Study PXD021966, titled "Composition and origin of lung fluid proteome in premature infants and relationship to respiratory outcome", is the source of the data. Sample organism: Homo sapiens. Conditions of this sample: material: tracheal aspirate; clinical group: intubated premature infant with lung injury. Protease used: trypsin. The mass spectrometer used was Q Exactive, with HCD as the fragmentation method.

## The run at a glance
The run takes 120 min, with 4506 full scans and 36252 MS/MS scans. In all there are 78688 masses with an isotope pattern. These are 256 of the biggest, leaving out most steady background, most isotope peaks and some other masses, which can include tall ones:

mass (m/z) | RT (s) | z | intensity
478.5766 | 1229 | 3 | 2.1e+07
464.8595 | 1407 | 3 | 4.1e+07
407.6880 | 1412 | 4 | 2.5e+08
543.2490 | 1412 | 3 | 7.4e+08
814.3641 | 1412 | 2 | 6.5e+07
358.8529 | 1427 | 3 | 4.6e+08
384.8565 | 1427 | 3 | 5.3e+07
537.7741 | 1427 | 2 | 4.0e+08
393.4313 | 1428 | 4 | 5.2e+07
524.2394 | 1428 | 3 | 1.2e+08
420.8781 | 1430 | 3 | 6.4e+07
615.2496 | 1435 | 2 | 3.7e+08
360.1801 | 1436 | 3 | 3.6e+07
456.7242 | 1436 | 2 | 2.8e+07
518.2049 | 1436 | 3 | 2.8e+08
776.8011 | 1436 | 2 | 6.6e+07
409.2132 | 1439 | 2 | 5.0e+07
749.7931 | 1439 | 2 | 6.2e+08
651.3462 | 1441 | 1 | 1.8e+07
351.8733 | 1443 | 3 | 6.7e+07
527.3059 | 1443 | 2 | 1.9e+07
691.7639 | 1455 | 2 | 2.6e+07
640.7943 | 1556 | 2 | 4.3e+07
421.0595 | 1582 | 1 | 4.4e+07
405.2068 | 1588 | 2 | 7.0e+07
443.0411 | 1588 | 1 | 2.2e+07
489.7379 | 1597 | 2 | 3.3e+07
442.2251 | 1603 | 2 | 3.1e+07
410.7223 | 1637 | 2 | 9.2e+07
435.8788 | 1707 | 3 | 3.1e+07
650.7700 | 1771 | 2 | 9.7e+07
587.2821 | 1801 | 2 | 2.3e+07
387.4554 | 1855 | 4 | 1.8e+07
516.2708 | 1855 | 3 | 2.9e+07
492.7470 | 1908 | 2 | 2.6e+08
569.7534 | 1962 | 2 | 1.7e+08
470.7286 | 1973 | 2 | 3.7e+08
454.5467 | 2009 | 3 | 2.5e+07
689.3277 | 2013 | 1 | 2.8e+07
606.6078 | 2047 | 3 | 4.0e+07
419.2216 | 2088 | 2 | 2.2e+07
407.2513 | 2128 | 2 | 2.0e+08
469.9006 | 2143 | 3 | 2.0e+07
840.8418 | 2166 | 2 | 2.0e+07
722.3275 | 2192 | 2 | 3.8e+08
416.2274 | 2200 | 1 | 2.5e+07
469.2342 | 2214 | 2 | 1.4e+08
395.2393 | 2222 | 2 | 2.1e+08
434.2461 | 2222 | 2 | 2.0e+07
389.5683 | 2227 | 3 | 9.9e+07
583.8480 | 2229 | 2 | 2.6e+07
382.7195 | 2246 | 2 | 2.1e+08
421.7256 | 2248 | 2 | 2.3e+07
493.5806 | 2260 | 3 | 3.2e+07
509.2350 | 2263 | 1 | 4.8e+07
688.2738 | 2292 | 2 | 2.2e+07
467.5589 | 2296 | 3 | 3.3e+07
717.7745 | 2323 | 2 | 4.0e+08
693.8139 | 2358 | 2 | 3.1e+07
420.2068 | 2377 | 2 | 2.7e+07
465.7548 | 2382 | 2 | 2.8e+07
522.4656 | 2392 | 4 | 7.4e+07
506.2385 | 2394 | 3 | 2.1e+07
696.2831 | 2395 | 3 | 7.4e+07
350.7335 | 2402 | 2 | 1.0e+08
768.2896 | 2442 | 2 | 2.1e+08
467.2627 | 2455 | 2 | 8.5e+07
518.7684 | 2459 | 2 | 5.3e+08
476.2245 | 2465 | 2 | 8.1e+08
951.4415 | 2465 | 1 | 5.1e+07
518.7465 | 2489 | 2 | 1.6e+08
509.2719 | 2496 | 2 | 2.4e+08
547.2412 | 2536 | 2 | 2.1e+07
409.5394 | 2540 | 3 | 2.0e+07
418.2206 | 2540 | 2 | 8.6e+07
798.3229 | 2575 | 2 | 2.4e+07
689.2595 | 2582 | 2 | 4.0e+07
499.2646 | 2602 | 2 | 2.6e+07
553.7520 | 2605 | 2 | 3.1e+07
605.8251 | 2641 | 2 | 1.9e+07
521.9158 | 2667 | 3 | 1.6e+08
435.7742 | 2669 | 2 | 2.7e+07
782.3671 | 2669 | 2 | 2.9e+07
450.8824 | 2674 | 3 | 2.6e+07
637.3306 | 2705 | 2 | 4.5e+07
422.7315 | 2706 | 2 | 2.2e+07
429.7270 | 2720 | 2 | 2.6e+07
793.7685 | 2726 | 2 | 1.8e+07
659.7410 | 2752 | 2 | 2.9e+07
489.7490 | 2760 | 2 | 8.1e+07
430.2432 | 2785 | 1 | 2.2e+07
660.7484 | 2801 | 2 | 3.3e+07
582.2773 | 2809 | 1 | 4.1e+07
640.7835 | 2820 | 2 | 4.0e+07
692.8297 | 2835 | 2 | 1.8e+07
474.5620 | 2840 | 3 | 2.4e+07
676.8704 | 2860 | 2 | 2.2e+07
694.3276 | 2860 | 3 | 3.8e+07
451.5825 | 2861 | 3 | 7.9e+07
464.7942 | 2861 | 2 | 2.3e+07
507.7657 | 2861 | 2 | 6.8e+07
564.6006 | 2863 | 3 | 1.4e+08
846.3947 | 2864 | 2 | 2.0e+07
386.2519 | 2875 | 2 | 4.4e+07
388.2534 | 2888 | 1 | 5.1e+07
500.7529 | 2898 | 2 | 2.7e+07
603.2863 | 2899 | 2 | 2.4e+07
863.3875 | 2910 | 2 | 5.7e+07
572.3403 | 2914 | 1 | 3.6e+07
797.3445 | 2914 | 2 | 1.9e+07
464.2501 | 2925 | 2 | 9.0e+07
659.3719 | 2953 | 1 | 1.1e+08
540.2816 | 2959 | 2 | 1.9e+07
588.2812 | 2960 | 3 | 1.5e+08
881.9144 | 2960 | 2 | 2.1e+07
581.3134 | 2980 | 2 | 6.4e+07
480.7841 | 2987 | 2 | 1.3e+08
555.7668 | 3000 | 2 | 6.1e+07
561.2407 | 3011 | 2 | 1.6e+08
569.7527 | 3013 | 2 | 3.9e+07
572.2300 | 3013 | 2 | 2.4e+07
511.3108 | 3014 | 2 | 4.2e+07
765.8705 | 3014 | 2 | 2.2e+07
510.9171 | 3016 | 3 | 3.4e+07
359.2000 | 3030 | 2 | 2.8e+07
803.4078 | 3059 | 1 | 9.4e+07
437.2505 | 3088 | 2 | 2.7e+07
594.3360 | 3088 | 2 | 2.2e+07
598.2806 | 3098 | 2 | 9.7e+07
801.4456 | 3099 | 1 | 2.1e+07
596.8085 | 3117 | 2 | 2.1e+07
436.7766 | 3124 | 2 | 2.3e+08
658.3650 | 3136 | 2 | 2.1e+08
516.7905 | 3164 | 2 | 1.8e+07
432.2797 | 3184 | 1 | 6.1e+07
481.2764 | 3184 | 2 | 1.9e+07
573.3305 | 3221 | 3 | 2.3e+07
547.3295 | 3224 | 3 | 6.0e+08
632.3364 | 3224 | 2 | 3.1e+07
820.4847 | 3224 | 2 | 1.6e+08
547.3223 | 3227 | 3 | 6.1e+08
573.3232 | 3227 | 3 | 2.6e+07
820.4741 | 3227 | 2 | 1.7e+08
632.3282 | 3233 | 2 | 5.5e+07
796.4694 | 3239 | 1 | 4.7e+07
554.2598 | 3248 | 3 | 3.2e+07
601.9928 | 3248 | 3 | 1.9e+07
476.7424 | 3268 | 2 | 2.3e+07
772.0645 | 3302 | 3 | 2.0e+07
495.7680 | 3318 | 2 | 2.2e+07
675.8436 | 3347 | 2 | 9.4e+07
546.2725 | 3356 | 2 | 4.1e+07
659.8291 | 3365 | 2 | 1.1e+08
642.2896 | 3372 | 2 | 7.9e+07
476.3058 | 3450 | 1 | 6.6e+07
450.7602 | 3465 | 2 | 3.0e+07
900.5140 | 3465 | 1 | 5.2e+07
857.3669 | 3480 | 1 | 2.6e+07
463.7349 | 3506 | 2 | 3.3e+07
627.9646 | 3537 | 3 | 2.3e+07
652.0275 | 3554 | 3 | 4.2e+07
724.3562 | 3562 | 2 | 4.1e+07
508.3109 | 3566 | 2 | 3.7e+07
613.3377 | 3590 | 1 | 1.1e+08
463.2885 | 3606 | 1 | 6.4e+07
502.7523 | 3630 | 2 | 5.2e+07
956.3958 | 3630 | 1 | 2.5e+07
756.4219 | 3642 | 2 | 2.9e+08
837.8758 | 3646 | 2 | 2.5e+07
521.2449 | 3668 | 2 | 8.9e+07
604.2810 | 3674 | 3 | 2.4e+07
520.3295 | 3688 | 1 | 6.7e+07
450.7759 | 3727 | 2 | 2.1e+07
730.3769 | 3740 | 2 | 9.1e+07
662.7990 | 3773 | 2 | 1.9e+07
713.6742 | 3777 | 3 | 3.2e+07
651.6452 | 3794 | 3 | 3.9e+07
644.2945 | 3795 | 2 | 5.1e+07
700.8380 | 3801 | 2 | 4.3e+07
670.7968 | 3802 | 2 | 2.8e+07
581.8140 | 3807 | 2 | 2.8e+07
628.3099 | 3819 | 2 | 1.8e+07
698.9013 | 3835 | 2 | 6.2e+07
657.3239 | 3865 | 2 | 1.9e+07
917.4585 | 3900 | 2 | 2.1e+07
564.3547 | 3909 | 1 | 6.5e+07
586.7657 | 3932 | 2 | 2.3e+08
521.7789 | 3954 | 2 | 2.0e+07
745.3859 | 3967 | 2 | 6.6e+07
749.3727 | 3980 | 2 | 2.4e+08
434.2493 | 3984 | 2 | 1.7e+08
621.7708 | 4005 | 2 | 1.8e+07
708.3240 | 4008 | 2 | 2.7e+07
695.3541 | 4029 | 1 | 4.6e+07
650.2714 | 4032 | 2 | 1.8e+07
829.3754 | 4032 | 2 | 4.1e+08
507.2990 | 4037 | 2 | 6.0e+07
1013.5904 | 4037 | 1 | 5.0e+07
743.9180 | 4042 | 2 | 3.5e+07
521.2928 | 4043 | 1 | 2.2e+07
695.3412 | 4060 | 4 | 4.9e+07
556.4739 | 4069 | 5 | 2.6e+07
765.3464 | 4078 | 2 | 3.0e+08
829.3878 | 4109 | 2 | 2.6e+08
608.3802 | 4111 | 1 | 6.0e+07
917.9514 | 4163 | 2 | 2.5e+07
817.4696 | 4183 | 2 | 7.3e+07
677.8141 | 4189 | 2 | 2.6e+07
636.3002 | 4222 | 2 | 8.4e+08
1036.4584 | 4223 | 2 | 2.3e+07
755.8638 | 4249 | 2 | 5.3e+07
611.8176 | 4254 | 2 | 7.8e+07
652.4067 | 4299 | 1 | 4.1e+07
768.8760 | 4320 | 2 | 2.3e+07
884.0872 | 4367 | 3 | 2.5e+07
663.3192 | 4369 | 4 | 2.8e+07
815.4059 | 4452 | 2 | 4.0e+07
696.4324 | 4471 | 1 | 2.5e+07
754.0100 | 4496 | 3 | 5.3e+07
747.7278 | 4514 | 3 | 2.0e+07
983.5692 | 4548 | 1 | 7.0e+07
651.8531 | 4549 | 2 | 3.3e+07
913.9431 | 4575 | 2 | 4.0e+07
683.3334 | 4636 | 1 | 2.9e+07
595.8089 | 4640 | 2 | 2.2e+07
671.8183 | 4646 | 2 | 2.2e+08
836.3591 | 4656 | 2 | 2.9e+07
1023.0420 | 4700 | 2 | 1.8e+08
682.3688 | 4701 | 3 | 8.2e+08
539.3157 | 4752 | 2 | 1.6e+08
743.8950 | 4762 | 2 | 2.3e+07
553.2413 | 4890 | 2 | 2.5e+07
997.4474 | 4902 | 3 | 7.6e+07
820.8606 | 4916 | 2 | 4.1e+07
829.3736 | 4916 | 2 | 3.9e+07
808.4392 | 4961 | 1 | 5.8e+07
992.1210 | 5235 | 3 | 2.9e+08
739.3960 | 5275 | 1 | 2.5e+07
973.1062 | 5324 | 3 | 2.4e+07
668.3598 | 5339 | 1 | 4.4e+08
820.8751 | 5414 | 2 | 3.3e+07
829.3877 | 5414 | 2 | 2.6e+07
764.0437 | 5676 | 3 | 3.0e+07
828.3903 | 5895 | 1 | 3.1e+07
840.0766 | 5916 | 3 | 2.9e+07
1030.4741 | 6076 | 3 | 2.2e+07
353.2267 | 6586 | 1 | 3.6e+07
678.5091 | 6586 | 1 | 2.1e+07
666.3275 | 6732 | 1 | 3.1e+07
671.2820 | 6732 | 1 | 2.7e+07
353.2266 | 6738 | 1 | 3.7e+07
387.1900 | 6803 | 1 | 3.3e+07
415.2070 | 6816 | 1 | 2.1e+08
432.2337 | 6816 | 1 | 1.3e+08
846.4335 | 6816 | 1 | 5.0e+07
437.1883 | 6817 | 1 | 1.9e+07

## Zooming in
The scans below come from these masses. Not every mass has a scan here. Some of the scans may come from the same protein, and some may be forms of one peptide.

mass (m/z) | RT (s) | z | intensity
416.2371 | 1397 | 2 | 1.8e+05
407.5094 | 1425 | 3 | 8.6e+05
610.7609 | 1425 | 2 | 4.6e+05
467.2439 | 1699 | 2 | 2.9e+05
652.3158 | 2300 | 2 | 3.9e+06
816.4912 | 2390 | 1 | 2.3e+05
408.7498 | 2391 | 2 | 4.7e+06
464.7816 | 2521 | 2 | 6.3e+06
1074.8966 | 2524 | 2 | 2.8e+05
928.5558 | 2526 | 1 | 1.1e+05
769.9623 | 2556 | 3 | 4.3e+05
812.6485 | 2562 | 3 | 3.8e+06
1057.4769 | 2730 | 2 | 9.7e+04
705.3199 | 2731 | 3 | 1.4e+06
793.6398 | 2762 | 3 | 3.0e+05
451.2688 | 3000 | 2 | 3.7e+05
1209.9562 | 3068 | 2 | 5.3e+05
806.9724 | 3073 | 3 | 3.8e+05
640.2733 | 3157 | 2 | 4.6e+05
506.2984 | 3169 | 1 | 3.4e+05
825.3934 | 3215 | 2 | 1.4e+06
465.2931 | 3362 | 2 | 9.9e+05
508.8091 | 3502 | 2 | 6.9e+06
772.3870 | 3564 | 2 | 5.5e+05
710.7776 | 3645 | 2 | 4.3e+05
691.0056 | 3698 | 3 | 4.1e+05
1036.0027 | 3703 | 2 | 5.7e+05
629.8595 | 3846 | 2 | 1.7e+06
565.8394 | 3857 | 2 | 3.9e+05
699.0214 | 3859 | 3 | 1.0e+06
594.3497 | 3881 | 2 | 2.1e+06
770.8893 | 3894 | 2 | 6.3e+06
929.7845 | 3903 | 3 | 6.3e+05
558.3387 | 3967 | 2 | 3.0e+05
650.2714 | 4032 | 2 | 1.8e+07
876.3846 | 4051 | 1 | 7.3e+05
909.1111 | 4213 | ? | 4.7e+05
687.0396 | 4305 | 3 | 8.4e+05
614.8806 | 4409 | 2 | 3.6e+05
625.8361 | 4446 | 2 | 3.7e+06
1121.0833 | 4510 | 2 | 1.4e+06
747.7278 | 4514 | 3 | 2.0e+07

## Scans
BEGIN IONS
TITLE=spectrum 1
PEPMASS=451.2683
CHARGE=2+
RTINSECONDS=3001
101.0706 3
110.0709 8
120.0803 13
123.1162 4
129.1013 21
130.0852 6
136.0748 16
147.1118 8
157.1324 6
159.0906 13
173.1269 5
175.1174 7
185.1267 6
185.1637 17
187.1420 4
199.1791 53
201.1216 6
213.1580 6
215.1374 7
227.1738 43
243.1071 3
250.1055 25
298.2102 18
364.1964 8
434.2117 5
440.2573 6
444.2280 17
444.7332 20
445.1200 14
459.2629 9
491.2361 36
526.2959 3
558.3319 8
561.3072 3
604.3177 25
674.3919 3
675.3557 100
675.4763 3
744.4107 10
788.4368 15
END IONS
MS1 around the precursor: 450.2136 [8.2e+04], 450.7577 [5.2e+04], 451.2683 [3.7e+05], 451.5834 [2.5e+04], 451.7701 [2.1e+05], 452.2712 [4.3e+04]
Peptide: ILALGVC[Carbamidomethyl]R 0.99
Source protein: Transcobalamin-1 (TCN1, P20061)
Annotation:
175.12  y1
434.21  y3
491.24  y4
604.32  y5
675.36  y6
788.44  y7
227.17  b2
298.21  b3
199.18  a2
157.13  internal LA-CO
185.13  internal LA

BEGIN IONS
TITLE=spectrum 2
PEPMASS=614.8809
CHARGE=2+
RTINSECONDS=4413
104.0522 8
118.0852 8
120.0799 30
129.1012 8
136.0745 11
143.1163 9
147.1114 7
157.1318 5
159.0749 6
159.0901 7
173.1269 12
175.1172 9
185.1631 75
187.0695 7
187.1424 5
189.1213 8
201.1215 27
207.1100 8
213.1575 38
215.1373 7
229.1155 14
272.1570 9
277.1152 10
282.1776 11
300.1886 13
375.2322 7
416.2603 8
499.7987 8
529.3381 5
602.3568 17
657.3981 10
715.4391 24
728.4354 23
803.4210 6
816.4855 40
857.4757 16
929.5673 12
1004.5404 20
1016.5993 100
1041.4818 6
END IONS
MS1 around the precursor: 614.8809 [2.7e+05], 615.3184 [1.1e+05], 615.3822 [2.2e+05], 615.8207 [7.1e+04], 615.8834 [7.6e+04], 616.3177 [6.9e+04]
Peptide: LVSLTLNLVTR 0.99
Source protein: Polymeric immunoglobulin receptor (PIGR, P01833)
Annotation:
175.12  y1
375.23  y3
602.36  y5
715.44  y6
816.49  y7
929.57  y8
1016.60  y9
213.16  b2
300.19  b3
499.80  y9-H2O 2+
282.18  b3-H2O
185.16  a2
173.13  internal SL-CO
187.14  internal LT-CO
201.12  internal SL
215.14  internal LT

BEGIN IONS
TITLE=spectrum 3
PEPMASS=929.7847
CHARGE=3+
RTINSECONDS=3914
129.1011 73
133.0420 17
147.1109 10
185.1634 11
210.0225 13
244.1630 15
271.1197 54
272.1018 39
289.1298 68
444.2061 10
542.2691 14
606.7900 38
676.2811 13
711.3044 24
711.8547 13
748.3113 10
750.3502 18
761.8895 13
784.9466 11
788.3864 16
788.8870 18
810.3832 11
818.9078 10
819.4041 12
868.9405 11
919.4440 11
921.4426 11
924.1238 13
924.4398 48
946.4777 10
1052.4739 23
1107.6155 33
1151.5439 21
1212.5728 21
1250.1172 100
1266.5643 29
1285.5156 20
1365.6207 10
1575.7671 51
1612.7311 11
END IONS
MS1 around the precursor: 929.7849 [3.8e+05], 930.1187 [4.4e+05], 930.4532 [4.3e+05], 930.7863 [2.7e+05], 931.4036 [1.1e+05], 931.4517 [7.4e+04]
Peptide: C[Carbamidomethyl]KPVNTFVHEPLVDVQNVC[Carbamidomethyl]FQEK 0.99
Source protein: Ribonuclease pancreatic (RNASE1, P07998)
Annotation:
147.11  y1
711.30  y5
810.38  y6
1052.47  y8
1151.54  y9
1266.56  y10
1365.62  y11
1575.77  y13
788.39  y13 2+
921.44  y15 2+
1250.12  y21 2+
289.13  b2
946.48  b8
542.27  b9 2+
1212.57  b10
606.79  b10 2+
711.85  b12 2+
818.91  b14 2+
129.10  y1-H2O
271.12  b2-H2O
272.10  b2-NH3
133.04  a1
924.12  p-NH3 3+
788.89  y13 2+ M+1
819.40  b14 2+ M+1

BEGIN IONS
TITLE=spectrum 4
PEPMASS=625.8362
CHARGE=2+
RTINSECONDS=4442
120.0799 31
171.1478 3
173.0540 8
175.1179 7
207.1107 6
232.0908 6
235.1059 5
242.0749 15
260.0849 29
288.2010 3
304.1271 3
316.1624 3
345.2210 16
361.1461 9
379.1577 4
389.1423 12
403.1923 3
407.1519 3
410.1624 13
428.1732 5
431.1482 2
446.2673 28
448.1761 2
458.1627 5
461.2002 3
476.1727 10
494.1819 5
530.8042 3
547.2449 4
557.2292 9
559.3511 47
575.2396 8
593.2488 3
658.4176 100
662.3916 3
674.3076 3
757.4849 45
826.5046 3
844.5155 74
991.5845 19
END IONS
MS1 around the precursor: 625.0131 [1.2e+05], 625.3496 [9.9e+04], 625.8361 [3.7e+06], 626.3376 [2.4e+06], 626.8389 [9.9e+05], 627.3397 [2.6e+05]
Peptide: DGSFSVVITGLR 0.99
Source protein: Polymeric immunoglobulin receptor (PIGR, P01833)
Annotation:
175.12  y1
288.20  y2
345.22  y3
446.27  y4
559.35  y5
658.42  y6
757.48  y7
844.52  y8
991.58  y9
173.05  b2
260.08  b3
407.15  b4
494.18  b5
593.25  b6
826.50  y8-H2O
530.80  y10-H2O 2+
242.07  b3-H2O
389.14  b4-H2O
476.17  b5-H2O
575.24  b6-H2O
674.31  b7-H2O
232.09  a3
379.16  a4
207.11  internal SF-CO
235.11  internal SF
120.08  F immonium

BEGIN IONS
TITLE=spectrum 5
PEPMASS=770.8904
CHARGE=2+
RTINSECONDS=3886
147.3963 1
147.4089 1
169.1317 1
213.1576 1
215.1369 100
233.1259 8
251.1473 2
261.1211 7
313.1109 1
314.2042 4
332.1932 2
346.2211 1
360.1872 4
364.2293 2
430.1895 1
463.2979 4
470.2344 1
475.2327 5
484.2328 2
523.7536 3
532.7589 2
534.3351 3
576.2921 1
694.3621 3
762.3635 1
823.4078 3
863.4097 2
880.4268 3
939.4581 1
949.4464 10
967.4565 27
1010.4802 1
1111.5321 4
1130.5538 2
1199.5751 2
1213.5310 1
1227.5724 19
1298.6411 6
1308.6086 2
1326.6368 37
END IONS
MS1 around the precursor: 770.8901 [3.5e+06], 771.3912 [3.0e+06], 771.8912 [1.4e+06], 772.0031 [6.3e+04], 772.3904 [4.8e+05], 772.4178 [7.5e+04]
Peptide: HIIVAC[Carbamidomethyl]EGSPYVPV 0.99
Source protein: Ribonuclease pancreatic (RNASE1, P07998)
Annotation:
215.14  y2
314.20  y3
251.15  b2
364.23  b3
463.30  b4
534.34  b5
694.36  b6
823.41  b7
880.43  b8
967.46  b9
484.23  b9 2+
532.76  b10 2+
1227.57  b11
1326.64  b12
346.22  b3-H2O
949.45  b9-H2O
523.75  b10-H2O 2+
939.46  a9
1199.58  a11
1298.64  a12
213.16  internal IV
233.13  internal PY-CO
261.12  internal PY
360.19  internal PYV

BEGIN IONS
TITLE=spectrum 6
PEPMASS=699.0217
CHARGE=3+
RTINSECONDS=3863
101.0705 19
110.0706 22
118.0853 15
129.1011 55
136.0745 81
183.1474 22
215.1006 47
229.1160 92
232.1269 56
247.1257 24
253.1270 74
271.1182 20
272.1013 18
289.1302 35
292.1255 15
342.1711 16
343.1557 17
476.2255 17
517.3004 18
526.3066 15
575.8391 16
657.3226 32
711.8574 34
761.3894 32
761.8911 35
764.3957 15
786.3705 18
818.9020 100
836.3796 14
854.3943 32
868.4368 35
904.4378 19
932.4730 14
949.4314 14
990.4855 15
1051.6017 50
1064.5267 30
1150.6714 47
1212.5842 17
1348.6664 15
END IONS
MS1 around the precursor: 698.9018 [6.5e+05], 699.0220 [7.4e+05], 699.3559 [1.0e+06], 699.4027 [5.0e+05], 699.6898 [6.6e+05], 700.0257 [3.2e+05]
Against scan 3, the neutral mass is about 692.29 Da lighter. The peaks in common include that scan's b2, b12 2+ and b14 2+.
Peptide: C[Carbamidomethyl]KPVNTFVHEPLVDVQNV 0.90
Source protein: Ribonuclease pancreatic (RNASE1, P07998)
Annotation:
118.09  y1
232.13  y2
289.13  b2
711.86  b12 2+
761.39  b13 2+
818.90  b14 2+
868.44  b15 2+
932.47  b16 2+
215.10  y2-NH3
342.17  y3-H2O
343.16  y3-NH3
271.12  b2-H2O
272.10  b2-NH3
101.07  Q immonium
110.07  H immonium
761.89  b13 2+ M+1

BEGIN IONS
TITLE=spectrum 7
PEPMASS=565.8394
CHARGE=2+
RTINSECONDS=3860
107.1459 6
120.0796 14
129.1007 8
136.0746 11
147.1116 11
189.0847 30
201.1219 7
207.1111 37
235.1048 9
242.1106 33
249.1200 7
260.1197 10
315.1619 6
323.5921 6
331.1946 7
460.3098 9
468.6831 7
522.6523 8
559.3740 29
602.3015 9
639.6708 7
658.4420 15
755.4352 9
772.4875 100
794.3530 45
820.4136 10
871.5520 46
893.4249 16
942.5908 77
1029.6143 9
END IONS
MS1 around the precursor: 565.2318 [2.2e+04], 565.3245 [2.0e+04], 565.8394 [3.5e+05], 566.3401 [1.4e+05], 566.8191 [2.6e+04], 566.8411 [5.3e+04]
Peptide: TSAVNVVLSLK 0.99
Source protein: Transcobalamin-1 (TCN1, P20061)
Annotation:
147.11  y1
460.31  y4
559.37  y5
658.44  y6
772.49  y7
871.55  y8
942.59  y9
1029.61  y10
189.08  b2
260.12  b3
129.10  y1-H2O
242.11  b3-H2O
201.12  internal LS

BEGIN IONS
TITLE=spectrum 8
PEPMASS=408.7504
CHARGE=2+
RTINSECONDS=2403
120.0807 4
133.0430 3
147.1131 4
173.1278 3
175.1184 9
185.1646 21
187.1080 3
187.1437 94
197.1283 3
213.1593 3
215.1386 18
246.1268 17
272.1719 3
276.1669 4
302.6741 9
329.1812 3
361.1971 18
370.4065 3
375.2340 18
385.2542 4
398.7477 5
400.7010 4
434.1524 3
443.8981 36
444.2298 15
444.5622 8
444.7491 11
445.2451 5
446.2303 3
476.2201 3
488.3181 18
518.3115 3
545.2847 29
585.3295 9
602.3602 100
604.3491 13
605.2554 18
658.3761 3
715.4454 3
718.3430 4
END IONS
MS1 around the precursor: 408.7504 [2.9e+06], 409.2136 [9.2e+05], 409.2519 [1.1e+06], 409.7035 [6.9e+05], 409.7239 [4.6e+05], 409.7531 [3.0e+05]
Compared with scan 2, the neutral mass is about 412.26 Da lighter. The peaks in common include that scan's y1, y3, y5 and y6.
Peptide: TLNLVTR 0.99
Source protein: Polymeric immunoglobulin receptor (PIGR, P01833)
Annotation:
175.12  y1
276.17  y2
375.23  y3
488.32  y4
602.36  y5
715.45  y6
215.14  b2
329.18  b3
585.33  y5-NH3
197.13  b2-H2O
187.14  a2
185.16  internal LV-CO
213.16  internal LV

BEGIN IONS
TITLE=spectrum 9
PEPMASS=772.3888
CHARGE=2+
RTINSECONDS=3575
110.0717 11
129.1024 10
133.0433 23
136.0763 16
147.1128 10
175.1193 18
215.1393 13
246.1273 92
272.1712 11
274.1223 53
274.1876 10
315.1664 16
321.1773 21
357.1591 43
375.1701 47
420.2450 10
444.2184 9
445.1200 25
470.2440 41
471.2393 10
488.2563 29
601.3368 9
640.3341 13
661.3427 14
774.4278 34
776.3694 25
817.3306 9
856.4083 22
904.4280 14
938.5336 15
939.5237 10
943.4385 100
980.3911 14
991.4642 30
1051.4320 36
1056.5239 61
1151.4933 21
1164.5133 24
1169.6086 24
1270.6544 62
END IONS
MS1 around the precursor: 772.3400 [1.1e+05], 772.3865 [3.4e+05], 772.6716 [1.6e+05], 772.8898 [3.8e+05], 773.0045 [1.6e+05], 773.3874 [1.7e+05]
Peptide: C[Carbamidomethyl]ITLISSEGYVSSK 0.99
Source protein: Polymeric immunoglobulin receptor (PIGR, P01833)
Annotation:
147.11  y1
321.18  y3
420.25  y4
640.33  y6
856.41  y8
943.44  y9
1056.52  y10
1169.61  y11
1270.65  y12
274.12  b2
375.17  b3
488.26  b4
601.34  b5
129.10  y1-H2O
357.16  b3-H2O
470.24  b4-H2O
133.04  a1
246.13  a2
215.14  internal IT
136.08  Y immonium

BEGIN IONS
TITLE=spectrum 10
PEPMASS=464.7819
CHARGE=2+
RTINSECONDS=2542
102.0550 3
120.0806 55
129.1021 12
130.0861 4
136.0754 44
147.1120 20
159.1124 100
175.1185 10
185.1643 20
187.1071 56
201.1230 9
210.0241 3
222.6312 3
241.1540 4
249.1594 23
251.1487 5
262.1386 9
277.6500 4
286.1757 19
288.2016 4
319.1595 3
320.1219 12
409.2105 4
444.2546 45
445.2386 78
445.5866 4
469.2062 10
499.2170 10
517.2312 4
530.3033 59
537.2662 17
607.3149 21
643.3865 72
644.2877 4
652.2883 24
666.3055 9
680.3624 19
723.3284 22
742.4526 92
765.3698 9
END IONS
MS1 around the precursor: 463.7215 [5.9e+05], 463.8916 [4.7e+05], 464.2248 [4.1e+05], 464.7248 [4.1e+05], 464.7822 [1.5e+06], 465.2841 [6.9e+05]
Peptide: SVVINQLR 0.98
Source protein: Polymeric immunoglobulin receptor (PIGR, P01833)
Annotation:
175.12  y1
288.20  y2
530.30  y4
643.39  y5
742.45  y6
187.11  b2
286.18  b3
159.11  a2

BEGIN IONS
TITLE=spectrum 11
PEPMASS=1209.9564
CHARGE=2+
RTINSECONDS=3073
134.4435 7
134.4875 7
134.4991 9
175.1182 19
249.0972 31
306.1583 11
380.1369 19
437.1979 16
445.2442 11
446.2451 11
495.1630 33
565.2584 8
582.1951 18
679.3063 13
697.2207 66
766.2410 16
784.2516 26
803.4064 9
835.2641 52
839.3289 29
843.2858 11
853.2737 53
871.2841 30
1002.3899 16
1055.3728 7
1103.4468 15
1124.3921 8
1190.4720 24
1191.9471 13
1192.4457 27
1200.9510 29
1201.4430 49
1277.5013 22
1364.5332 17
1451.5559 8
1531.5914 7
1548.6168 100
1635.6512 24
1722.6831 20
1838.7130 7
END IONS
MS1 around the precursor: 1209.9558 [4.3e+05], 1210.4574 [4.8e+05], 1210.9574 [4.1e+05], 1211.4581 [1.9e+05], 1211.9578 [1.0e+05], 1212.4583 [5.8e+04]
Peptide: [Gln->pyro-Glu]-QHMDSDSSPSSSSTYC[Carbamidomethyl]NQMMR 0.99
Source protein: Ribonuclease pancreatic (RNASE1, P07998)
Annotation:
175.12  y1
306.16  y2
437.20  y3
565.26  y4
839.33  y6
1002.39  y7
1103.45  y8
1190.47  y9
1277.50  y10
1364.53  y11
1451.56  y12
1548.62  y13
1635.65  y14
1722.68  y15
249.10  b2
380.14  b3
495.16  b4
582.20  b5
697.22  b6
784.25  b7
871.28  b8
1055.37  b10
1531.59  y13-NH3
766.24  b7-H2O
853.27  b8-H2O
1124.39  b11-H2O
843.29  a8
1200.95  p-H2O 2+
1201.44  p-NH3 2+

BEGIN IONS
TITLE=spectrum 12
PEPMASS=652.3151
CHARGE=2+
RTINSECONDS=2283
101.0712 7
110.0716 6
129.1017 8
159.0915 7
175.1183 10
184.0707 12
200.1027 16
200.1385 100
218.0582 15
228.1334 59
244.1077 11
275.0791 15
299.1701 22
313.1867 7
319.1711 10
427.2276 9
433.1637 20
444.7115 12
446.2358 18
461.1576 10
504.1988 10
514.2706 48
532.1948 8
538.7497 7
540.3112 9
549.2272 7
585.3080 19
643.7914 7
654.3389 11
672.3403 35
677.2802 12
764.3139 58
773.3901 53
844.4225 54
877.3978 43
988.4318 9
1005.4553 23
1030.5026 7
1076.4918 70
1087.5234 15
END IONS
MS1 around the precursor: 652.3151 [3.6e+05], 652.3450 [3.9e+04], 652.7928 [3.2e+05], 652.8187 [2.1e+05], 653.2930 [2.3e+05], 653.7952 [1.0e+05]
Peptide: NIAQLSQDDSGR 0.99
Source protein: Polymeric immunoglobulin receptor (PIGR, P01833)
Annotation:
175.12  y1
319.17  y3
549.23  y5
677.28  y6
764.31  y7
877.40  y8
1005.46  y9
1076.49  y10
538.75  y10 2+
228.13  b2
299.17  b3
427.23  b4
540.31  b5
532.19  y5-NH3
988.43  y9-NH3
200.14  a2
200.10  internal AQ
313.19  internal IAQ
101.07  Q immonium

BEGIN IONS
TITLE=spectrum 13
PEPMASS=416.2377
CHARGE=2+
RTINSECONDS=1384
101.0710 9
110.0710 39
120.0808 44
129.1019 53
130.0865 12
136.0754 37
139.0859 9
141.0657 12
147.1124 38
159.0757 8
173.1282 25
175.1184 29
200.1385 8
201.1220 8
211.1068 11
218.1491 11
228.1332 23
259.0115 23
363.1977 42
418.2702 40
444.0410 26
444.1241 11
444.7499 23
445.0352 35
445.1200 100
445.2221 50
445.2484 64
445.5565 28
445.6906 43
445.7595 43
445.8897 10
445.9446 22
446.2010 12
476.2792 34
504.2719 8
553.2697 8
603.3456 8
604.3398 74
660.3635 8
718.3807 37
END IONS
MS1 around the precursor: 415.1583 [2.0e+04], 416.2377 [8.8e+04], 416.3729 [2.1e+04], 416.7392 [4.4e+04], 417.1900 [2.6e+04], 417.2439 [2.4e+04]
Peptide: LNQLTSR 0.99
Source protein: Polymeric immunoglobulin receptor (PIGR, P01833)
Annotation:
175.12  y1
363.20  y3
476.28  y4
604.34  y5
718.38  y6
228.13  b2
211.11  b2-NH3
200.14  a2
101.07  Q immonium

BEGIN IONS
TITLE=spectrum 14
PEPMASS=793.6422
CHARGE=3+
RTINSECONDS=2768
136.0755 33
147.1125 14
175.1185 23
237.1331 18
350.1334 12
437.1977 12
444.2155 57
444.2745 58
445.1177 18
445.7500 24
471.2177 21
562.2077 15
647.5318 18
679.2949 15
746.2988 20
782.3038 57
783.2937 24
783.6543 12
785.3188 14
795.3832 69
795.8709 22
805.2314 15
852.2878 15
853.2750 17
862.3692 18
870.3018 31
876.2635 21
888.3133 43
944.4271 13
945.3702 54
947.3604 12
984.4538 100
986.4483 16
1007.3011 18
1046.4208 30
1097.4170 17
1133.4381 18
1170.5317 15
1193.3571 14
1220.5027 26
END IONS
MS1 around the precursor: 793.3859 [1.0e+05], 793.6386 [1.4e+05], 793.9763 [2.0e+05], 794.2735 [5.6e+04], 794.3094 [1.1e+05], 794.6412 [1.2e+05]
Peptide: QHMDSDSSPSSSSTYCNQMMR 0.90
Source protein: Ribonuclease pancreatic (RNASE1, P07998)
Annotation:
175.12  y1
437.20  y3
679.29  y5
782.30  y6
945.37  y7
1046.42  y8
1133.44  y9
1220.50  y10
746.30  y13 2+
888.31  b8
870.30  b8-H2O
136.08  Y immonium

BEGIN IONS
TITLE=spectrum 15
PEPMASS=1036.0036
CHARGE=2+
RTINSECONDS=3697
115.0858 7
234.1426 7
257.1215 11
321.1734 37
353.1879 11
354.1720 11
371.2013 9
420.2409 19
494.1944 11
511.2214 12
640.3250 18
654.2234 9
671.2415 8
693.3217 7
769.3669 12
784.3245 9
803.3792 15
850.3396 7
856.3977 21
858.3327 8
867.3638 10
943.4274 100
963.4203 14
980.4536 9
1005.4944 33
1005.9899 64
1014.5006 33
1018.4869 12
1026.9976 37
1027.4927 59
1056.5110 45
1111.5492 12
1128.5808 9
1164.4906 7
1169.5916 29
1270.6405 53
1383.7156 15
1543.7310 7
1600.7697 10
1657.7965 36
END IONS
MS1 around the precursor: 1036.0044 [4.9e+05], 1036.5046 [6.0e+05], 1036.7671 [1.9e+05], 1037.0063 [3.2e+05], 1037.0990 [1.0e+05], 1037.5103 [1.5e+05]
Against scan 9, this peptide measures about 527.23 Da heavier. Recurring here: that scan's y3, y4, y6, y8, y9, y10, y11 and y12. Moved by the same mass: scan 9's b5 to 1128.58 (b11 here).
Peptide: QGAR[Deamidated]GGC[Carbamidomethyl]ITLISSEGYVSSK 0.90
Source protein: Polymeric immunoglobulin receptor (PIGR, P01833)
Annotation:
234.14  y2
321.17  y3
420.24  y4
640.33  y6
769.37  y7
856.40  y8
943.43  y9
1056.51  y10
1169.59  y11
1270.64  y12
1383.72  y13
1600.77  y15
1657.80  y16
257.12  b3
1128.58  b11
511.22  b6-NH3
1111.55  b11-NH3
1027.00  p-H2O 2+
1027.49  p-NH3 2+

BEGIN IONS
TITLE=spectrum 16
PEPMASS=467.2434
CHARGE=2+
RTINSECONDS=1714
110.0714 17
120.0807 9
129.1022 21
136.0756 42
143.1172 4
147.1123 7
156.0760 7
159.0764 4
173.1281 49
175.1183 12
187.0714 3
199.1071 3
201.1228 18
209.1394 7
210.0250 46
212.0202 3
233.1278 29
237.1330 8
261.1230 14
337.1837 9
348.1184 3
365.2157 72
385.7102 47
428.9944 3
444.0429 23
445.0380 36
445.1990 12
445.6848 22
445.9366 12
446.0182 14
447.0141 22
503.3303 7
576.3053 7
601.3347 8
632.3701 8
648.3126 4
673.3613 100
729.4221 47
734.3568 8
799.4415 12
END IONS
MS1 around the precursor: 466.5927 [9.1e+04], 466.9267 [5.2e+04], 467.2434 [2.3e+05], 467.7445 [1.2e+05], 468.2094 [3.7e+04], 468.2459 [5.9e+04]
Peptide: YPPTSVNR 0.95
Source protein: Polymeric immunoglobulin receptor (PIGR, P01833)
Annotation:
175.12  y1
576.31  y5
673.36  y6
337.18  y6 2+
385.71  y7 2+
261.12  b2
233.13  a2
136.08  Y immonium

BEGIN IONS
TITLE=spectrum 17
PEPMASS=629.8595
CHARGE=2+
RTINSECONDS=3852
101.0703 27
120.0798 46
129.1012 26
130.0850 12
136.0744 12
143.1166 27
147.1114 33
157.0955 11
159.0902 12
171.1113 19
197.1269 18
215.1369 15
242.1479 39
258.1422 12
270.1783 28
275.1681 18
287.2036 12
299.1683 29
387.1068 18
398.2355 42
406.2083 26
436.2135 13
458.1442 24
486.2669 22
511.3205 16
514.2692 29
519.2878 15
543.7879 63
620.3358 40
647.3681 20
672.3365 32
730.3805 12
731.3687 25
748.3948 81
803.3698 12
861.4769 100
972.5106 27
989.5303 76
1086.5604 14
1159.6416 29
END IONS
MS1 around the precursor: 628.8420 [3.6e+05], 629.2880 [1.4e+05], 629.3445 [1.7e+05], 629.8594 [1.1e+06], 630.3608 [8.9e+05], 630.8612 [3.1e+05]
Peptide: VGIQIQTLMQK 0.99
Source protein: Transcobalamin-1 (TCN1, P20061)
Annotation:
147.11  y1
275.17  y2
406.21  y3
519.29  y4
620.34  y5
748.39  y6
861.48  y7
989.53  y8
1159.64  y10
157.10  b2
270.18  b3
398.24  b4
511.32  b5
130.09  y1-NH3
258.14  y2-NH3
730.38  y6-H2O
731.37  y6-NH3
972.51  y8-NH3
486.27  y8-H2O 2+
129.10  a2
143.12  internal GI-CO
171.11  internal GI
197.13  internal TL-H2O
215.14  internal TL
242.15  internal IQ
299.17  internal GIQ
101.07  Q immonium

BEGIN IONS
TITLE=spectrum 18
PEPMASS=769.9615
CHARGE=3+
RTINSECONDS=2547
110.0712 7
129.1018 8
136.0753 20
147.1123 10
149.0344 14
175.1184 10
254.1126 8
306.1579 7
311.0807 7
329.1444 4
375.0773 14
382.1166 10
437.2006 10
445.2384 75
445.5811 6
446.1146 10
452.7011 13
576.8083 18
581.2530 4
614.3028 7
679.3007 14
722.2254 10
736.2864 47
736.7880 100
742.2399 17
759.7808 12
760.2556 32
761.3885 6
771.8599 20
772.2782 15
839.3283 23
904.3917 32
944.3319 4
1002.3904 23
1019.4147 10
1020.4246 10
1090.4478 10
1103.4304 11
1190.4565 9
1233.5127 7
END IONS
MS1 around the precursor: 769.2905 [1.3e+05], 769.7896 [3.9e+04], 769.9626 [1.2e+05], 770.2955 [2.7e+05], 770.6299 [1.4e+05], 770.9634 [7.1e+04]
Compared with scan 14, the neutral mass is about 71.04 Da lighter. The peaks in common include that scan's y1, y3 and y5.
Peptide: HMDSDSSPSSSSTYC[Carbamidomethyl]NQMMR 0.99
Source protein: Ribonuclease pancreatic (RNASE1, P07998)
Annotation:
175.12  y1
306.16  y2
437.20  y3
679.30  y5
839.33  y6
1002.39  y7
1103.43  y8
1190.46  y9
760.26  b7
944.33  b9
742.24  b7-H2O
110.07  H immonium
136.08  Y immonium

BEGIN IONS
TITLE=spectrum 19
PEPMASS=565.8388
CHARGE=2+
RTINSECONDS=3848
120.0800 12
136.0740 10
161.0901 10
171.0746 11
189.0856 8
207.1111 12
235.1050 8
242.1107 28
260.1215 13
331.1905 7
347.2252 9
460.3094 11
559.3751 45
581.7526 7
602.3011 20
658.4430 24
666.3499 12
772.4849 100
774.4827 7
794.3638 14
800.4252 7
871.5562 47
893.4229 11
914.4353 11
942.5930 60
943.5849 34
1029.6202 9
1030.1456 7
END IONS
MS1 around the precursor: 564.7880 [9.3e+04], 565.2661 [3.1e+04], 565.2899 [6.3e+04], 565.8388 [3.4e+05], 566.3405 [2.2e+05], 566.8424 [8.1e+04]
Same precursor as scan 7 and at about the same time. Shared peaks include scan 7's b3, y4, y5, y6, y7, y8, y9 and y10.
Peptide: TSAVNVVLSLK 0.99
Source protein: Transcobalamin-1 (TCN1, P20061)
Annotation:
347.23  y3
460.31  y4
559.38  y5
658.44  y6
772.48  y7
871.56  y8
942.59  y9
1029.62  y10
189.09  b2
260.12  b3
171.07  b2-H2O
242.11  b3-H2O
161.09  a2

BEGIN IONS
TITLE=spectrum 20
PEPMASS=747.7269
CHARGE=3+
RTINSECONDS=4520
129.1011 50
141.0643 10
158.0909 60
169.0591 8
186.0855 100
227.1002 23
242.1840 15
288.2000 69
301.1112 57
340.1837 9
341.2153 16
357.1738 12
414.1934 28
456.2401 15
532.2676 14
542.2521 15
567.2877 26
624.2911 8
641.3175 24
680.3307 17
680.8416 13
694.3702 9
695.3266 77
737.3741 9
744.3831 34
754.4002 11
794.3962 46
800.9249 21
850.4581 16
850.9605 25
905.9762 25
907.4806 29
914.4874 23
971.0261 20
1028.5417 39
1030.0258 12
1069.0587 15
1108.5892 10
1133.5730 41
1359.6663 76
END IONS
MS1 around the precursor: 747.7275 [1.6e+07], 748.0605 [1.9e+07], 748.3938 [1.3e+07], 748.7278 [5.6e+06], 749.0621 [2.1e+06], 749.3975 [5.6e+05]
Peptide: NADLQVLKPEPELVYEDLR 0.99
Source protein: Polymeric immunoglobulin receptor (PIGR, P01833)
Annotation:
288.20  y2
532.27  y4
695.33  y5
794.40  y6
907.48  y7
1133.57  y9
567.29  y9 2+
1359.67  y11
680.33  y11 2+
744.38  y12 2+
800.92  y13 2+
850.46  y14 2+
914.49  y15 2+
971.03  y16 2+
1028.54  y17 2+
186.09  b2
301.11  b3
414.19  b4
542.25  b5
641.32  b6
754.40  b7
1108.59  b10
905.98  y15-NH3 2+
169.06  b2-NH3
624.29  b6-NH3
737.37  b7-NH3
158.09  a2
227.10  internal PE
242.18  internal LK
340.18  internal PEL
341.22  internal LQV
357.17  internal DLQ
456.24  internal DLQV
850.96  y14 2+ M+1

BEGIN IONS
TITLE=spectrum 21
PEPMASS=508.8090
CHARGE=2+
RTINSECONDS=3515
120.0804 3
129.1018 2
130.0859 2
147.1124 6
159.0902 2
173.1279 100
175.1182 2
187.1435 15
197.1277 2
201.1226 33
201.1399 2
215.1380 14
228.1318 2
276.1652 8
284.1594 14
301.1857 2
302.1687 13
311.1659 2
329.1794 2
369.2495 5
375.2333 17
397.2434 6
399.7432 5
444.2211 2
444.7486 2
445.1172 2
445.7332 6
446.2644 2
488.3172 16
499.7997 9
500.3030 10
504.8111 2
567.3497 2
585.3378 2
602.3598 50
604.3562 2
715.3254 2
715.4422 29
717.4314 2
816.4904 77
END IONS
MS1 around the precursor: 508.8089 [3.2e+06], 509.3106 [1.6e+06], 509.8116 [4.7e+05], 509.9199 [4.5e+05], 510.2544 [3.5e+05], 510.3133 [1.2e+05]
Against scan 8, the neutral mass is about 200.12 Da heavier. The peaks in common include scan 8's y1, y2, y3, y4, y5 and y6.
Peptide: SLTLNLVTR 0.99
Source protein: Polymeric immunoglobulin receptor (PIGR, P01833)
Annotation:
175.12  y1
276.17  y2
375.23  y3
488.32  y4
602.36  y5
715.44  y6
816.49  y7
201.12  b2
302.17  b3
585.34  y5-NH3
399.74  y7-H2O 2+
284.16  b3-H2O
397.24  b4-H2O
173.13  a2
499.80  p-H2O 2+
187.14  internal LT-CO
197.13  internal LT-H2O
215.14  internal LT
228.13  internal LN
329.18  internal TLN
500.30  p-H2O 2+ M+1

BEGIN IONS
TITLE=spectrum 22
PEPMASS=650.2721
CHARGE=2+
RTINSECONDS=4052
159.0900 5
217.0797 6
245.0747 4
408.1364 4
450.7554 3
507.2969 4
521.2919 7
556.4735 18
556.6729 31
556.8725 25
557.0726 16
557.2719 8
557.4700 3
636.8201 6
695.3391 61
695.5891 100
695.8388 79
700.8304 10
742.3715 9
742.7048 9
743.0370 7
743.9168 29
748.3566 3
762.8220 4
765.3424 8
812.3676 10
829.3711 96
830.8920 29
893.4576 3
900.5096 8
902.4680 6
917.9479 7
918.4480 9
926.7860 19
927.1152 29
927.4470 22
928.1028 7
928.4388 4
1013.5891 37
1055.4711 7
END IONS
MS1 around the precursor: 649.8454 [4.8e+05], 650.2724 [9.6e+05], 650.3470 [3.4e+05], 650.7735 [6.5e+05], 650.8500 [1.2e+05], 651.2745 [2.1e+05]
Peptide: no confident match

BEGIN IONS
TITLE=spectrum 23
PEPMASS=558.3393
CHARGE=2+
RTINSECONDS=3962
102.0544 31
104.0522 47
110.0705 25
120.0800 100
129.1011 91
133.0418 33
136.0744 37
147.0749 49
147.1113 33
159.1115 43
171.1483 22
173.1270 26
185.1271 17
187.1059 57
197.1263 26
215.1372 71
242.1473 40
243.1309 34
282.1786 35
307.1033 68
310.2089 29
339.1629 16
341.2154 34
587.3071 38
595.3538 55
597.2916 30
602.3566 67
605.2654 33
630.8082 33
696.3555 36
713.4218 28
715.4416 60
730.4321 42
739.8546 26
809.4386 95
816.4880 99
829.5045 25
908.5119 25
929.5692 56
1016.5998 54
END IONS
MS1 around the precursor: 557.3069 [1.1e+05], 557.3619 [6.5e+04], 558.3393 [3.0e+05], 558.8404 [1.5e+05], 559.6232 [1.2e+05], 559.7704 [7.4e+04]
Relative to scan 21, this peptide measures about 99.06 Da heavier. The peaks in common include scan 21's y5, y6 and y7.
Peptide: VSLTLNLVTR 0.99
Source protein: Polymeric immunoglobulin receptor (PIGR, P01833)
Annotation:
602.36  y5
715.44  y6
816.49  y7
929.57  y8
1016.60  y9
187.11  b2
282.18  b3-H2O
159.11  a2
341.22  internal LNL

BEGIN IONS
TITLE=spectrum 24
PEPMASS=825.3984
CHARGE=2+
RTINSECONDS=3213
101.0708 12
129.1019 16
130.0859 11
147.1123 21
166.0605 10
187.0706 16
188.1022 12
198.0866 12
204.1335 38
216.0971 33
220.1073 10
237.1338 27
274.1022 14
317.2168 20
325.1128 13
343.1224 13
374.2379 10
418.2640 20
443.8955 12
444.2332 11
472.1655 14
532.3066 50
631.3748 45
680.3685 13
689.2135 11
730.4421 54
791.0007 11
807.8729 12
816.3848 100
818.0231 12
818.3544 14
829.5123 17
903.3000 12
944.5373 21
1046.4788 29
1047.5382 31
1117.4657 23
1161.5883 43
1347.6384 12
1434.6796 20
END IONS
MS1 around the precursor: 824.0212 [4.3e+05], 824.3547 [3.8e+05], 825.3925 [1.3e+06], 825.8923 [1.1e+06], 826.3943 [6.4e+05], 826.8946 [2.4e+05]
Peptide: QSSGENCDVVVNTLGK 0.99
Source protein: Polymeric immunoglobulin receptor (PIGR, P01833)
Annotation:
147.11  y1
204.13  y2
317.22  y3
418.26  y4
532.31  y5
631.37  y6
730.44  y7
829.51  y8
944.54  y9
1047.54  y10
1161.59  y11
1434.68  y14
216.10  b2
129.10  y1-H2O
130.09  y1-NH3
198.09  b2-H2O
343.12  b4-NH3
472.17  b5-NH3
689.21  b7-NH3
101.07  a1
188.10  a2
816.38  p-H2O 2+
187.07  internal GE
274.10  internal SGE

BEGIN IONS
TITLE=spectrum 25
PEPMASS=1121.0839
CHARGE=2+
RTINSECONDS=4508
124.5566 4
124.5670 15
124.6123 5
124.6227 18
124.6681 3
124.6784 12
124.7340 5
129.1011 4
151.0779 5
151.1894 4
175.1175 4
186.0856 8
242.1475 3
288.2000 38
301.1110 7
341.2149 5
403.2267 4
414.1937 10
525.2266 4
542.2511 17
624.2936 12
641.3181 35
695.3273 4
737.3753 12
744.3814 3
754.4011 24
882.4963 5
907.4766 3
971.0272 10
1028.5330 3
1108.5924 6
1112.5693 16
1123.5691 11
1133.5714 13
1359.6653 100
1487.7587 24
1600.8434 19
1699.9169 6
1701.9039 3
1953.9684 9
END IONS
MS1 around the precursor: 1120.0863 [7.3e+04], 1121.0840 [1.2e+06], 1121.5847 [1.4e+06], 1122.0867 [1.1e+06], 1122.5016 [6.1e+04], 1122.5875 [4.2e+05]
Same neutral mass as scan 20, in a different charge state and at about the same time. Shared peaks include scan 20's y2, y5, y7, y9, y11, y12 2+, y16 2+ and y17 2+.
Peptide: NADLQVLKPEPELVYEDLR 0.99
Source protein: Polymeric immunoglobulin receptor (PIGR, P01833)
Annotation:
175.12  y1
288.20  y2
403.23  y3
695.33  y5
907.48  y7
1133.57  y9
1359.67  y11
1487.76  y12
744.38  y12 2+
1600.84  y13
1699.92  y14
971.03  y16 2+
1028.53  y17 2+
186.09  b2
301.11  b3
414.19  b4
542.25  b5
641.32  b6
754.40  b7
882.50  b8
1108.59  b10
1953.97  b17
525.23  b5-NH3
624.29  b6-NH3
737.38  b7-NH3
1112.57  p-NH3 2+
242.15  internal LQ
341.21  internal LQV

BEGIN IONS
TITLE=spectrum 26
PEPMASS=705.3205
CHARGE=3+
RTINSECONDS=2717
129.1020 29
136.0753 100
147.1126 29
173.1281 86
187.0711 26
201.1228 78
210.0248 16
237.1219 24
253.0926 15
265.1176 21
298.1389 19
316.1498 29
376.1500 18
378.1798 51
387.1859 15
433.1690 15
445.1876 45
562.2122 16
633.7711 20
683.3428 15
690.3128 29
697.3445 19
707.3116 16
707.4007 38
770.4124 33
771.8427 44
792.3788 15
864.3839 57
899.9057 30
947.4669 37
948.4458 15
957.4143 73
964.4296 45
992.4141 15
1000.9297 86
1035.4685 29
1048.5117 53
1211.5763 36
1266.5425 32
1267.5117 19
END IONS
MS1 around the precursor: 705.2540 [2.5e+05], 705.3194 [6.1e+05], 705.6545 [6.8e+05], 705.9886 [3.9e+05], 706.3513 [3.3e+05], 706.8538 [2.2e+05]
Peptide: LSDAGQYLCQAGDDSNSNKK 0.99
Source protein: Polymeric immunoglobulin receptor (PIGR, P01833)
Annotation:
147.11  y1
792.38  y7
964.43  y9
1035.47  y10
1266.54  y12
633.77  y12 2+
690.31  y13 2+
771.84  y14 2+
864.38  y16 2+
899.91  y17 2+
957.41  y18 2+
1000.93  y19 2+
201.12  b2
316.15  b3
387.19  b4
129.10  y1-H2O
992.41  y19-NH3 2+
298.14  b3-H2O
173.13  a2
187.07  internal DA
136.08  Y immonium

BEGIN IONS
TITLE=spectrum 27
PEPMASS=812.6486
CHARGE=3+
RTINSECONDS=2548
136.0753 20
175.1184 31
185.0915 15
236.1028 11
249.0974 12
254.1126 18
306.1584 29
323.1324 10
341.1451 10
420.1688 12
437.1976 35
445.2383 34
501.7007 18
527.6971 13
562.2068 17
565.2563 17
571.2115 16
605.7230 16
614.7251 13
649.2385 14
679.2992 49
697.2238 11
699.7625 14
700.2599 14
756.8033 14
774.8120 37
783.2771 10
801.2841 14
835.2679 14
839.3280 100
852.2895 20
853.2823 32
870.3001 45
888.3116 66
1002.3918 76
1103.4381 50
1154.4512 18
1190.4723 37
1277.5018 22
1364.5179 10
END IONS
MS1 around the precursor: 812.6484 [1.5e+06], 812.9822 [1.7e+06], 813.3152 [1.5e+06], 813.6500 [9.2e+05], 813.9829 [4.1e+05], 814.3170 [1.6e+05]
Compared with scan 14, this peptide measures about 57.02 Da heavier. Shared peaks include scan 14's b8, y1, y3 and y5. Moved by the same mass: scan 14's y6 to 839.33, y7 to 1002.39, y8 to 1103.44, y9 to 1190.47, y10 to 1277.50.
Peptide: QHMDSDSSPSSSSTYC[Carbamidomethyl]NQMMR 0.99
Source protein: Ribonuclease pancreatic (RNASE1, P07998)
Annotation:
175.12  y1
306.16  y2
437.20  y3
565.26  y4
679.30  y5
839.33  y6
420.17  y6 2+
1002.39  y7
501.70  y7 2+
1103.44  y8
1190.47  y9
1277.50  y10
774.81  y13 2+
801.28  b7
888.31  b8
249.10  b2-NH3
697.22  b6-NH3
783.28  b7-H2O
870.30  b8-H2O
527.70  b10-H2O 2+
571.21  b11-H2O 2+
614.73  b12-H2O 2+
185.09  internal SP
136.08  Y immonium

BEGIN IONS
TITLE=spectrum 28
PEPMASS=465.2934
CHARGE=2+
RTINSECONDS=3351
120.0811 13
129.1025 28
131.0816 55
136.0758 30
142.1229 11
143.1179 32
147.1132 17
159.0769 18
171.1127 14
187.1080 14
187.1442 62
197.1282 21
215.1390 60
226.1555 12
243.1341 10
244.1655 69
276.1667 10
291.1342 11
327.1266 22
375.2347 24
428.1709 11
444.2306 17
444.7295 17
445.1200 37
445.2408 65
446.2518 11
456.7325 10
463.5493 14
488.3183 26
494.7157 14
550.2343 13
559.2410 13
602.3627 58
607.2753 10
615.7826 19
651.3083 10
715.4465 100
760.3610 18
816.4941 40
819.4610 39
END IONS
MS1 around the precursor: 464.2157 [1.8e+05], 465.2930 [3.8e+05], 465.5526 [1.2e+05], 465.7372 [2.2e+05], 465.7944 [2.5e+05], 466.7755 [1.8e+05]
Relative to scan 21, this peptide measures about 87.03 Da lighter. The peaks in common include scan 21's y2, y3, y4, y5, y6 and y7. Shifted by that mass: scan 21's b3 to 215.14 (b2 here).
Peptide: LTLNLVTR 0.99
Source protein: Polymeric immunoglobulin receptor (PIGR, P01833)
Annotation:
276.17  y2
375.23  y3
488.32  y4
602.36  y5
715.45  y6
816.49  y7
215.14  b2
197.13  b2-H2O
187.14  a2

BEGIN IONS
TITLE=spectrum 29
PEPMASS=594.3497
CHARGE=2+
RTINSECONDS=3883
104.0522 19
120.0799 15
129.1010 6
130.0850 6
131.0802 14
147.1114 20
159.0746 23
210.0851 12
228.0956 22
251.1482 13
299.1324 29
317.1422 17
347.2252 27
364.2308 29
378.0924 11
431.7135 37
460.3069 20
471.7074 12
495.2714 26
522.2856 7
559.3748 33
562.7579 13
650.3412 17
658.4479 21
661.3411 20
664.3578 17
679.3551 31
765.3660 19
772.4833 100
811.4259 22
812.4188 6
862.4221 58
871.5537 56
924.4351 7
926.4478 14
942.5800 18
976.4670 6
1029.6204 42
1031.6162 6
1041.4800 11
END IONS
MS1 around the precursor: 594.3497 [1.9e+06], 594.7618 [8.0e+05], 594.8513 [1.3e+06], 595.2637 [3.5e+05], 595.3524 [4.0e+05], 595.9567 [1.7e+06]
Relative to scan 7, the neutral mass is about 57.02 Da heavier. Recurring here: scan 7's y1, y4, y5, y6, y7, y8, y9 and y10. Shifted by that mass: scan 7's b3 to 317.14 (b4 here).
Peptide: GTSAVNVVLSLK 0.99
Source protein: Transcobalamin-1 (TCN1, P20061)
Annotation:
147.11  y1
347.23  y3
460.31  y4
559.37  y5
658.45  y6
772.48  y7
871.55  y8
942.58  y9
1029.62  y10
159.07  b2
317.14  b4
129.10  y1-H2O
130.09  y1-NH3
228.10  b3-H2O
299.13  b4-H2O
131.08  a2

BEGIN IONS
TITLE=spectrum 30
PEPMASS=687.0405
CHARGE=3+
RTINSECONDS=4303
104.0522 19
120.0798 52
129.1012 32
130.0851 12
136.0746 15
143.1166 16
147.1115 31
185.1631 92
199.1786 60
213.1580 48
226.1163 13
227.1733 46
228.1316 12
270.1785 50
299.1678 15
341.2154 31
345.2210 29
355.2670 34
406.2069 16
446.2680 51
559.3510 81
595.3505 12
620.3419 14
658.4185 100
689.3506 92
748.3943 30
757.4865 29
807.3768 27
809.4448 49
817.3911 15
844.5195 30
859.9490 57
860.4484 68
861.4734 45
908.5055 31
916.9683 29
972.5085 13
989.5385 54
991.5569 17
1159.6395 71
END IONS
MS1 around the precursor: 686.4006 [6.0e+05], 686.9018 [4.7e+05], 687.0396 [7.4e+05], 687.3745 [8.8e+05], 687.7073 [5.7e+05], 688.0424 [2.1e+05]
Compared with scan 4, the neutral mass is about 808.44 Da heavier. Recurring here: that scan's y3, y4, y5, y6, y7 and y8.
Peptide: LLNPQDKDGSFSVVITGLR 0.99
Source protein: Polymeric immunoglobulin receptor (PIGR, P01833)
Annotation:
345.22  y3
446.27  y4
559.35  y5
658.42  y6
757.49  y7
844.52  y8
859.95  y16 2+
916.97  y17 2+
227.17  b2
341.22  b3
809.44  b7
199.18  a2
185.16  internal VI-CO
213.16  internal VI
226.12  internal PQ
228.13  internal LN
120.08  F immonium
860.45  y16 2+ M+1

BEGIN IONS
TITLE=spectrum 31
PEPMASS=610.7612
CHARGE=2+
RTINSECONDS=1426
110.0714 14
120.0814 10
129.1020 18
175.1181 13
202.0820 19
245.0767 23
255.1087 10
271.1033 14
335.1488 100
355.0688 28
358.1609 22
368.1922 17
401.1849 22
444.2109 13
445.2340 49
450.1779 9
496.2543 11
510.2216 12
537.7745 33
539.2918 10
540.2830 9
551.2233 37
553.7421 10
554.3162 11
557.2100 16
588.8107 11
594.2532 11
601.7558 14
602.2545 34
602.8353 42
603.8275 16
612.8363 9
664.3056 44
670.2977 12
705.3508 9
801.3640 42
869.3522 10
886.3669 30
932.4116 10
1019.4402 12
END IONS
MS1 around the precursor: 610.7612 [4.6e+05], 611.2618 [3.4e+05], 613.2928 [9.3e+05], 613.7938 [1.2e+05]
Peptide: NSSMHITDC[Carbamidomethyl]R 0.99
Source protein: Ribonuclease pancreatic (RNASE1, P07998)
Annotation:
175.12  y1
335.15  y2
450.18  y3
551.22  y4
664.31  y5
801.36  y6
401.18  y6 2+
932.41  y7
1019.44  y8
510.22  y8 2+
553.74  y9 2+
202.08  b2
557.21  b5
670.30  b6
886.37  b8
271.10  b3-H2O
869.35  b8-NH3
601.76  p-H2O 2+
602.25  p-NH3 2+
110.07  H immonium

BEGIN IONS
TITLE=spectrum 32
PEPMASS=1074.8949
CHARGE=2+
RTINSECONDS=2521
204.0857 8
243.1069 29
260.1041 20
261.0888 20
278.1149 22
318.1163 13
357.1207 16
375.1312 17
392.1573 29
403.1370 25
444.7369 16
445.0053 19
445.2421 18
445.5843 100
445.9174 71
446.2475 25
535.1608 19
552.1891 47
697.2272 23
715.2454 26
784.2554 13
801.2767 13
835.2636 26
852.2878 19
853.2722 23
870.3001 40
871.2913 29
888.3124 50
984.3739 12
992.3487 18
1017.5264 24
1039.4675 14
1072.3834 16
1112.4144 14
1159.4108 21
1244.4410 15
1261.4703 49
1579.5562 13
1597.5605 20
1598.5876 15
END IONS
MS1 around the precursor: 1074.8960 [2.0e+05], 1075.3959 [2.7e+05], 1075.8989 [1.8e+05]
Relative to scan 27, this peptide measures about 287.15 Da lighter. Recurring here: that scan's b7 and b8. Moved by the same mass: scan 27's y4 to 278.11 (y2 here), y5 to 392.16 (y3 here), y6 to 552.19 (y4 here), y7 to 715.25 (y5 here).
Peptide: QHMDSDSSPSSSSTYC[Carbamidomethyl]NQM 0.90
Source protein: Ribonuclease pancreatic (RNASE1, P07998)
Annotation:
278.11  y2
392.16  y3
552.19  y4
715.25  y5
1261.47  y11
801.28  b7
888.31  b8
1072.38  b10
1159.41  b11
260.10  y2-H2O
261.09  y2-NH3
375.13  y3-NH3
535.16  y4-NH3
1244.44  y11-NH3
697.23  b6-NH3
784.26  b7-NH3
870.30  b8-H2O
871.29  b8-NH3
1579.56  b15-H2O
243.11  internal NQ
403.14  internal C[Carbamidomethyl]NQ

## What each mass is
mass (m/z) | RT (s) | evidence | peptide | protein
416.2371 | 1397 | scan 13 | LNQLTSR | PIGR
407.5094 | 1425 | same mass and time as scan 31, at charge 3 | NSSMHITDC[Carbamidomethyl]R | RNASE1
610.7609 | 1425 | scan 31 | NSSMHITDC[Carbamidomethyl]R | RNASE1
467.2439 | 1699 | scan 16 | YPPTSVNR | PIGR
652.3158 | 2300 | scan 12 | NIAQLSQDDSGR | PIGR
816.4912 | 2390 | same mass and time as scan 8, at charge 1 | TLNLVTR | PIGR
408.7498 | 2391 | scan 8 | TLNLVTR | PIGR
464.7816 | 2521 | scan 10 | SVVINQLR | PIGR
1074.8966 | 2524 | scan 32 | QHMDSDSSPSSSSTYC[Carbamidomethyl]NQM | RNASE1
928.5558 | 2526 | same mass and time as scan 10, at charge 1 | SVVINQLR | PIGR
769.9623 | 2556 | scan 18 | HMDSDSSPSSSSTYC[Carbamidomethyl]NQMMR | RNASE1
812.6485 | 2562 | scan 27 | QHMDSDSSPSSSSTYC[Carbamidomethyl]NQMMR | RNASE1
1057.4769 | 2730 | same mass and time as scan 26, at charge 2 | LSDAGQYLCQAGDDSNSNKK | PIGR
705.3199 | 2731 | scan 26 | LSDAGQYLCQAGDDSNSNKK | PIGR
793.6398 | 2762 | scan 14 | QHMDSDSSPSSSSTYCNQMMR | RNASE1
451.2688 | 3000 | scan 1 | ILALGVC[Carbamidomethyl]R | TCN1
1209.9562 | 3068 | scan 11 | [Gln->pyro-Glu]-QHMDSDSSPSSSSTYC[Carbamidomethyl]NQMMR | RNASE1
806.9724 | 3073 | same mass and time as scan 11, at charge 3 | [Gln->pyro-Glu]-QHMDSDSSPSSSSTYC[Carbamidomethyl]NQMMR | RNASE1
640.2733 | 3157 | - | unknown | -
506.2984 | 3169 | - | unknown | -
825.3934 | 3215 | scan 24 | QSSGENCDVVVNTLGK | PIGR
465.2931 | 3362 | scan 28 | LTLNLVTR | PIGR
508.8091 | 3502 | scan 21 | SLTLNLVTR | PIGR
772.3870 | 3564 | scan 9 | C[Carbamidomethyl]ITLISSEGYVSSK | PIGR
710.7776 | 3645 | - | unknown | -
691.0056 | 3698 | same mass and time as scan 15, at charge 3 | QGAR[Deamidated]GGC[Carbamidomethyl]ITLISSEGYVSSK | PIGR
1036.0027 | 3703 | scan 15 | QGAR[Deamidated]GGC[Carbamidomethyl]ITLISSEGYVSSK | PIGR
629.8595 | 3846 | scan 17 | VGIQIQTLMQK | TCN1
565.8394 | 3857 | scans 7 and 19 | TSAVNVVLSLK | TCN1
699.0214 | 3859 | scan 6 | C[Carbamidomethyl]KPVNTFVHEPLVDVQNV | RNASE1
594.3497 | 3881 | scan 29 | GTSAVNVVLSLK | TCN1
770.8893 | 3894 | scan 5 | HIIVAC[Carbamidomethyl]EGSPYVPV | RNASE1
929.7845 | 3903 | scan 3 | C[Carbamidomethyl]KPVNTFVHEPLVDVQNVC[Carbamidomethyl]FQEK | RNASE1
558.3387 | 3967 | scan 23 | VSLTLNLVTR | PIGR
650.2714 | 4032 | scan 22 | unknown | -
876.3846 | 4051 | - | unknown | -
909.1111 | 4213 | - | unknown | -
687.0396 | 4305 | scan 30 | LLNPQDKDGSFSVVITGLR | PIGR
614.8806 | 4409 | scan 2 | LVSLTLNLVTR | PIGR
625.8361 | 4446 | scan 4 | DGSFSVVITGLR | PIGR
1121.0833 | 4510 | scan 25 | NADLQVLKPEPELVYEDLR | PIGR
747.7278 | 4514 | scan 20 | NADLQVLKPEPELVYEDLR | PIGR

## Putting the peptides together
- Scans 1, 7, 17, 19 and 29: 4 peptides of Transcobalamin-1 (TCN1, P20061). These scans cover residues 51-62, 64-74 and 99-106 of its 433 residues.
- Scans 2, 4, 8, 9, 10, 12, 13, 15, 16, 20, 21, 23, 24, 25, 26, 28 and 30: 16 peptides of Polymeric immunoglobulin receptor (PIGR, P01833). These scans cover residues 42-49, 58-77, 96-107, 204-250, 273-288, 298-316, 428-434 and 526-536 of its 764 residues.
- Scans 3, 5, 6, 11, 14, 18, 27, 31 and 32: 7 peptides of Ribonuclease pancreatic (RNASE1, P07998). These scans cover residues 39-59, 68-90, 104-113 and 133-146 of its 156 residues.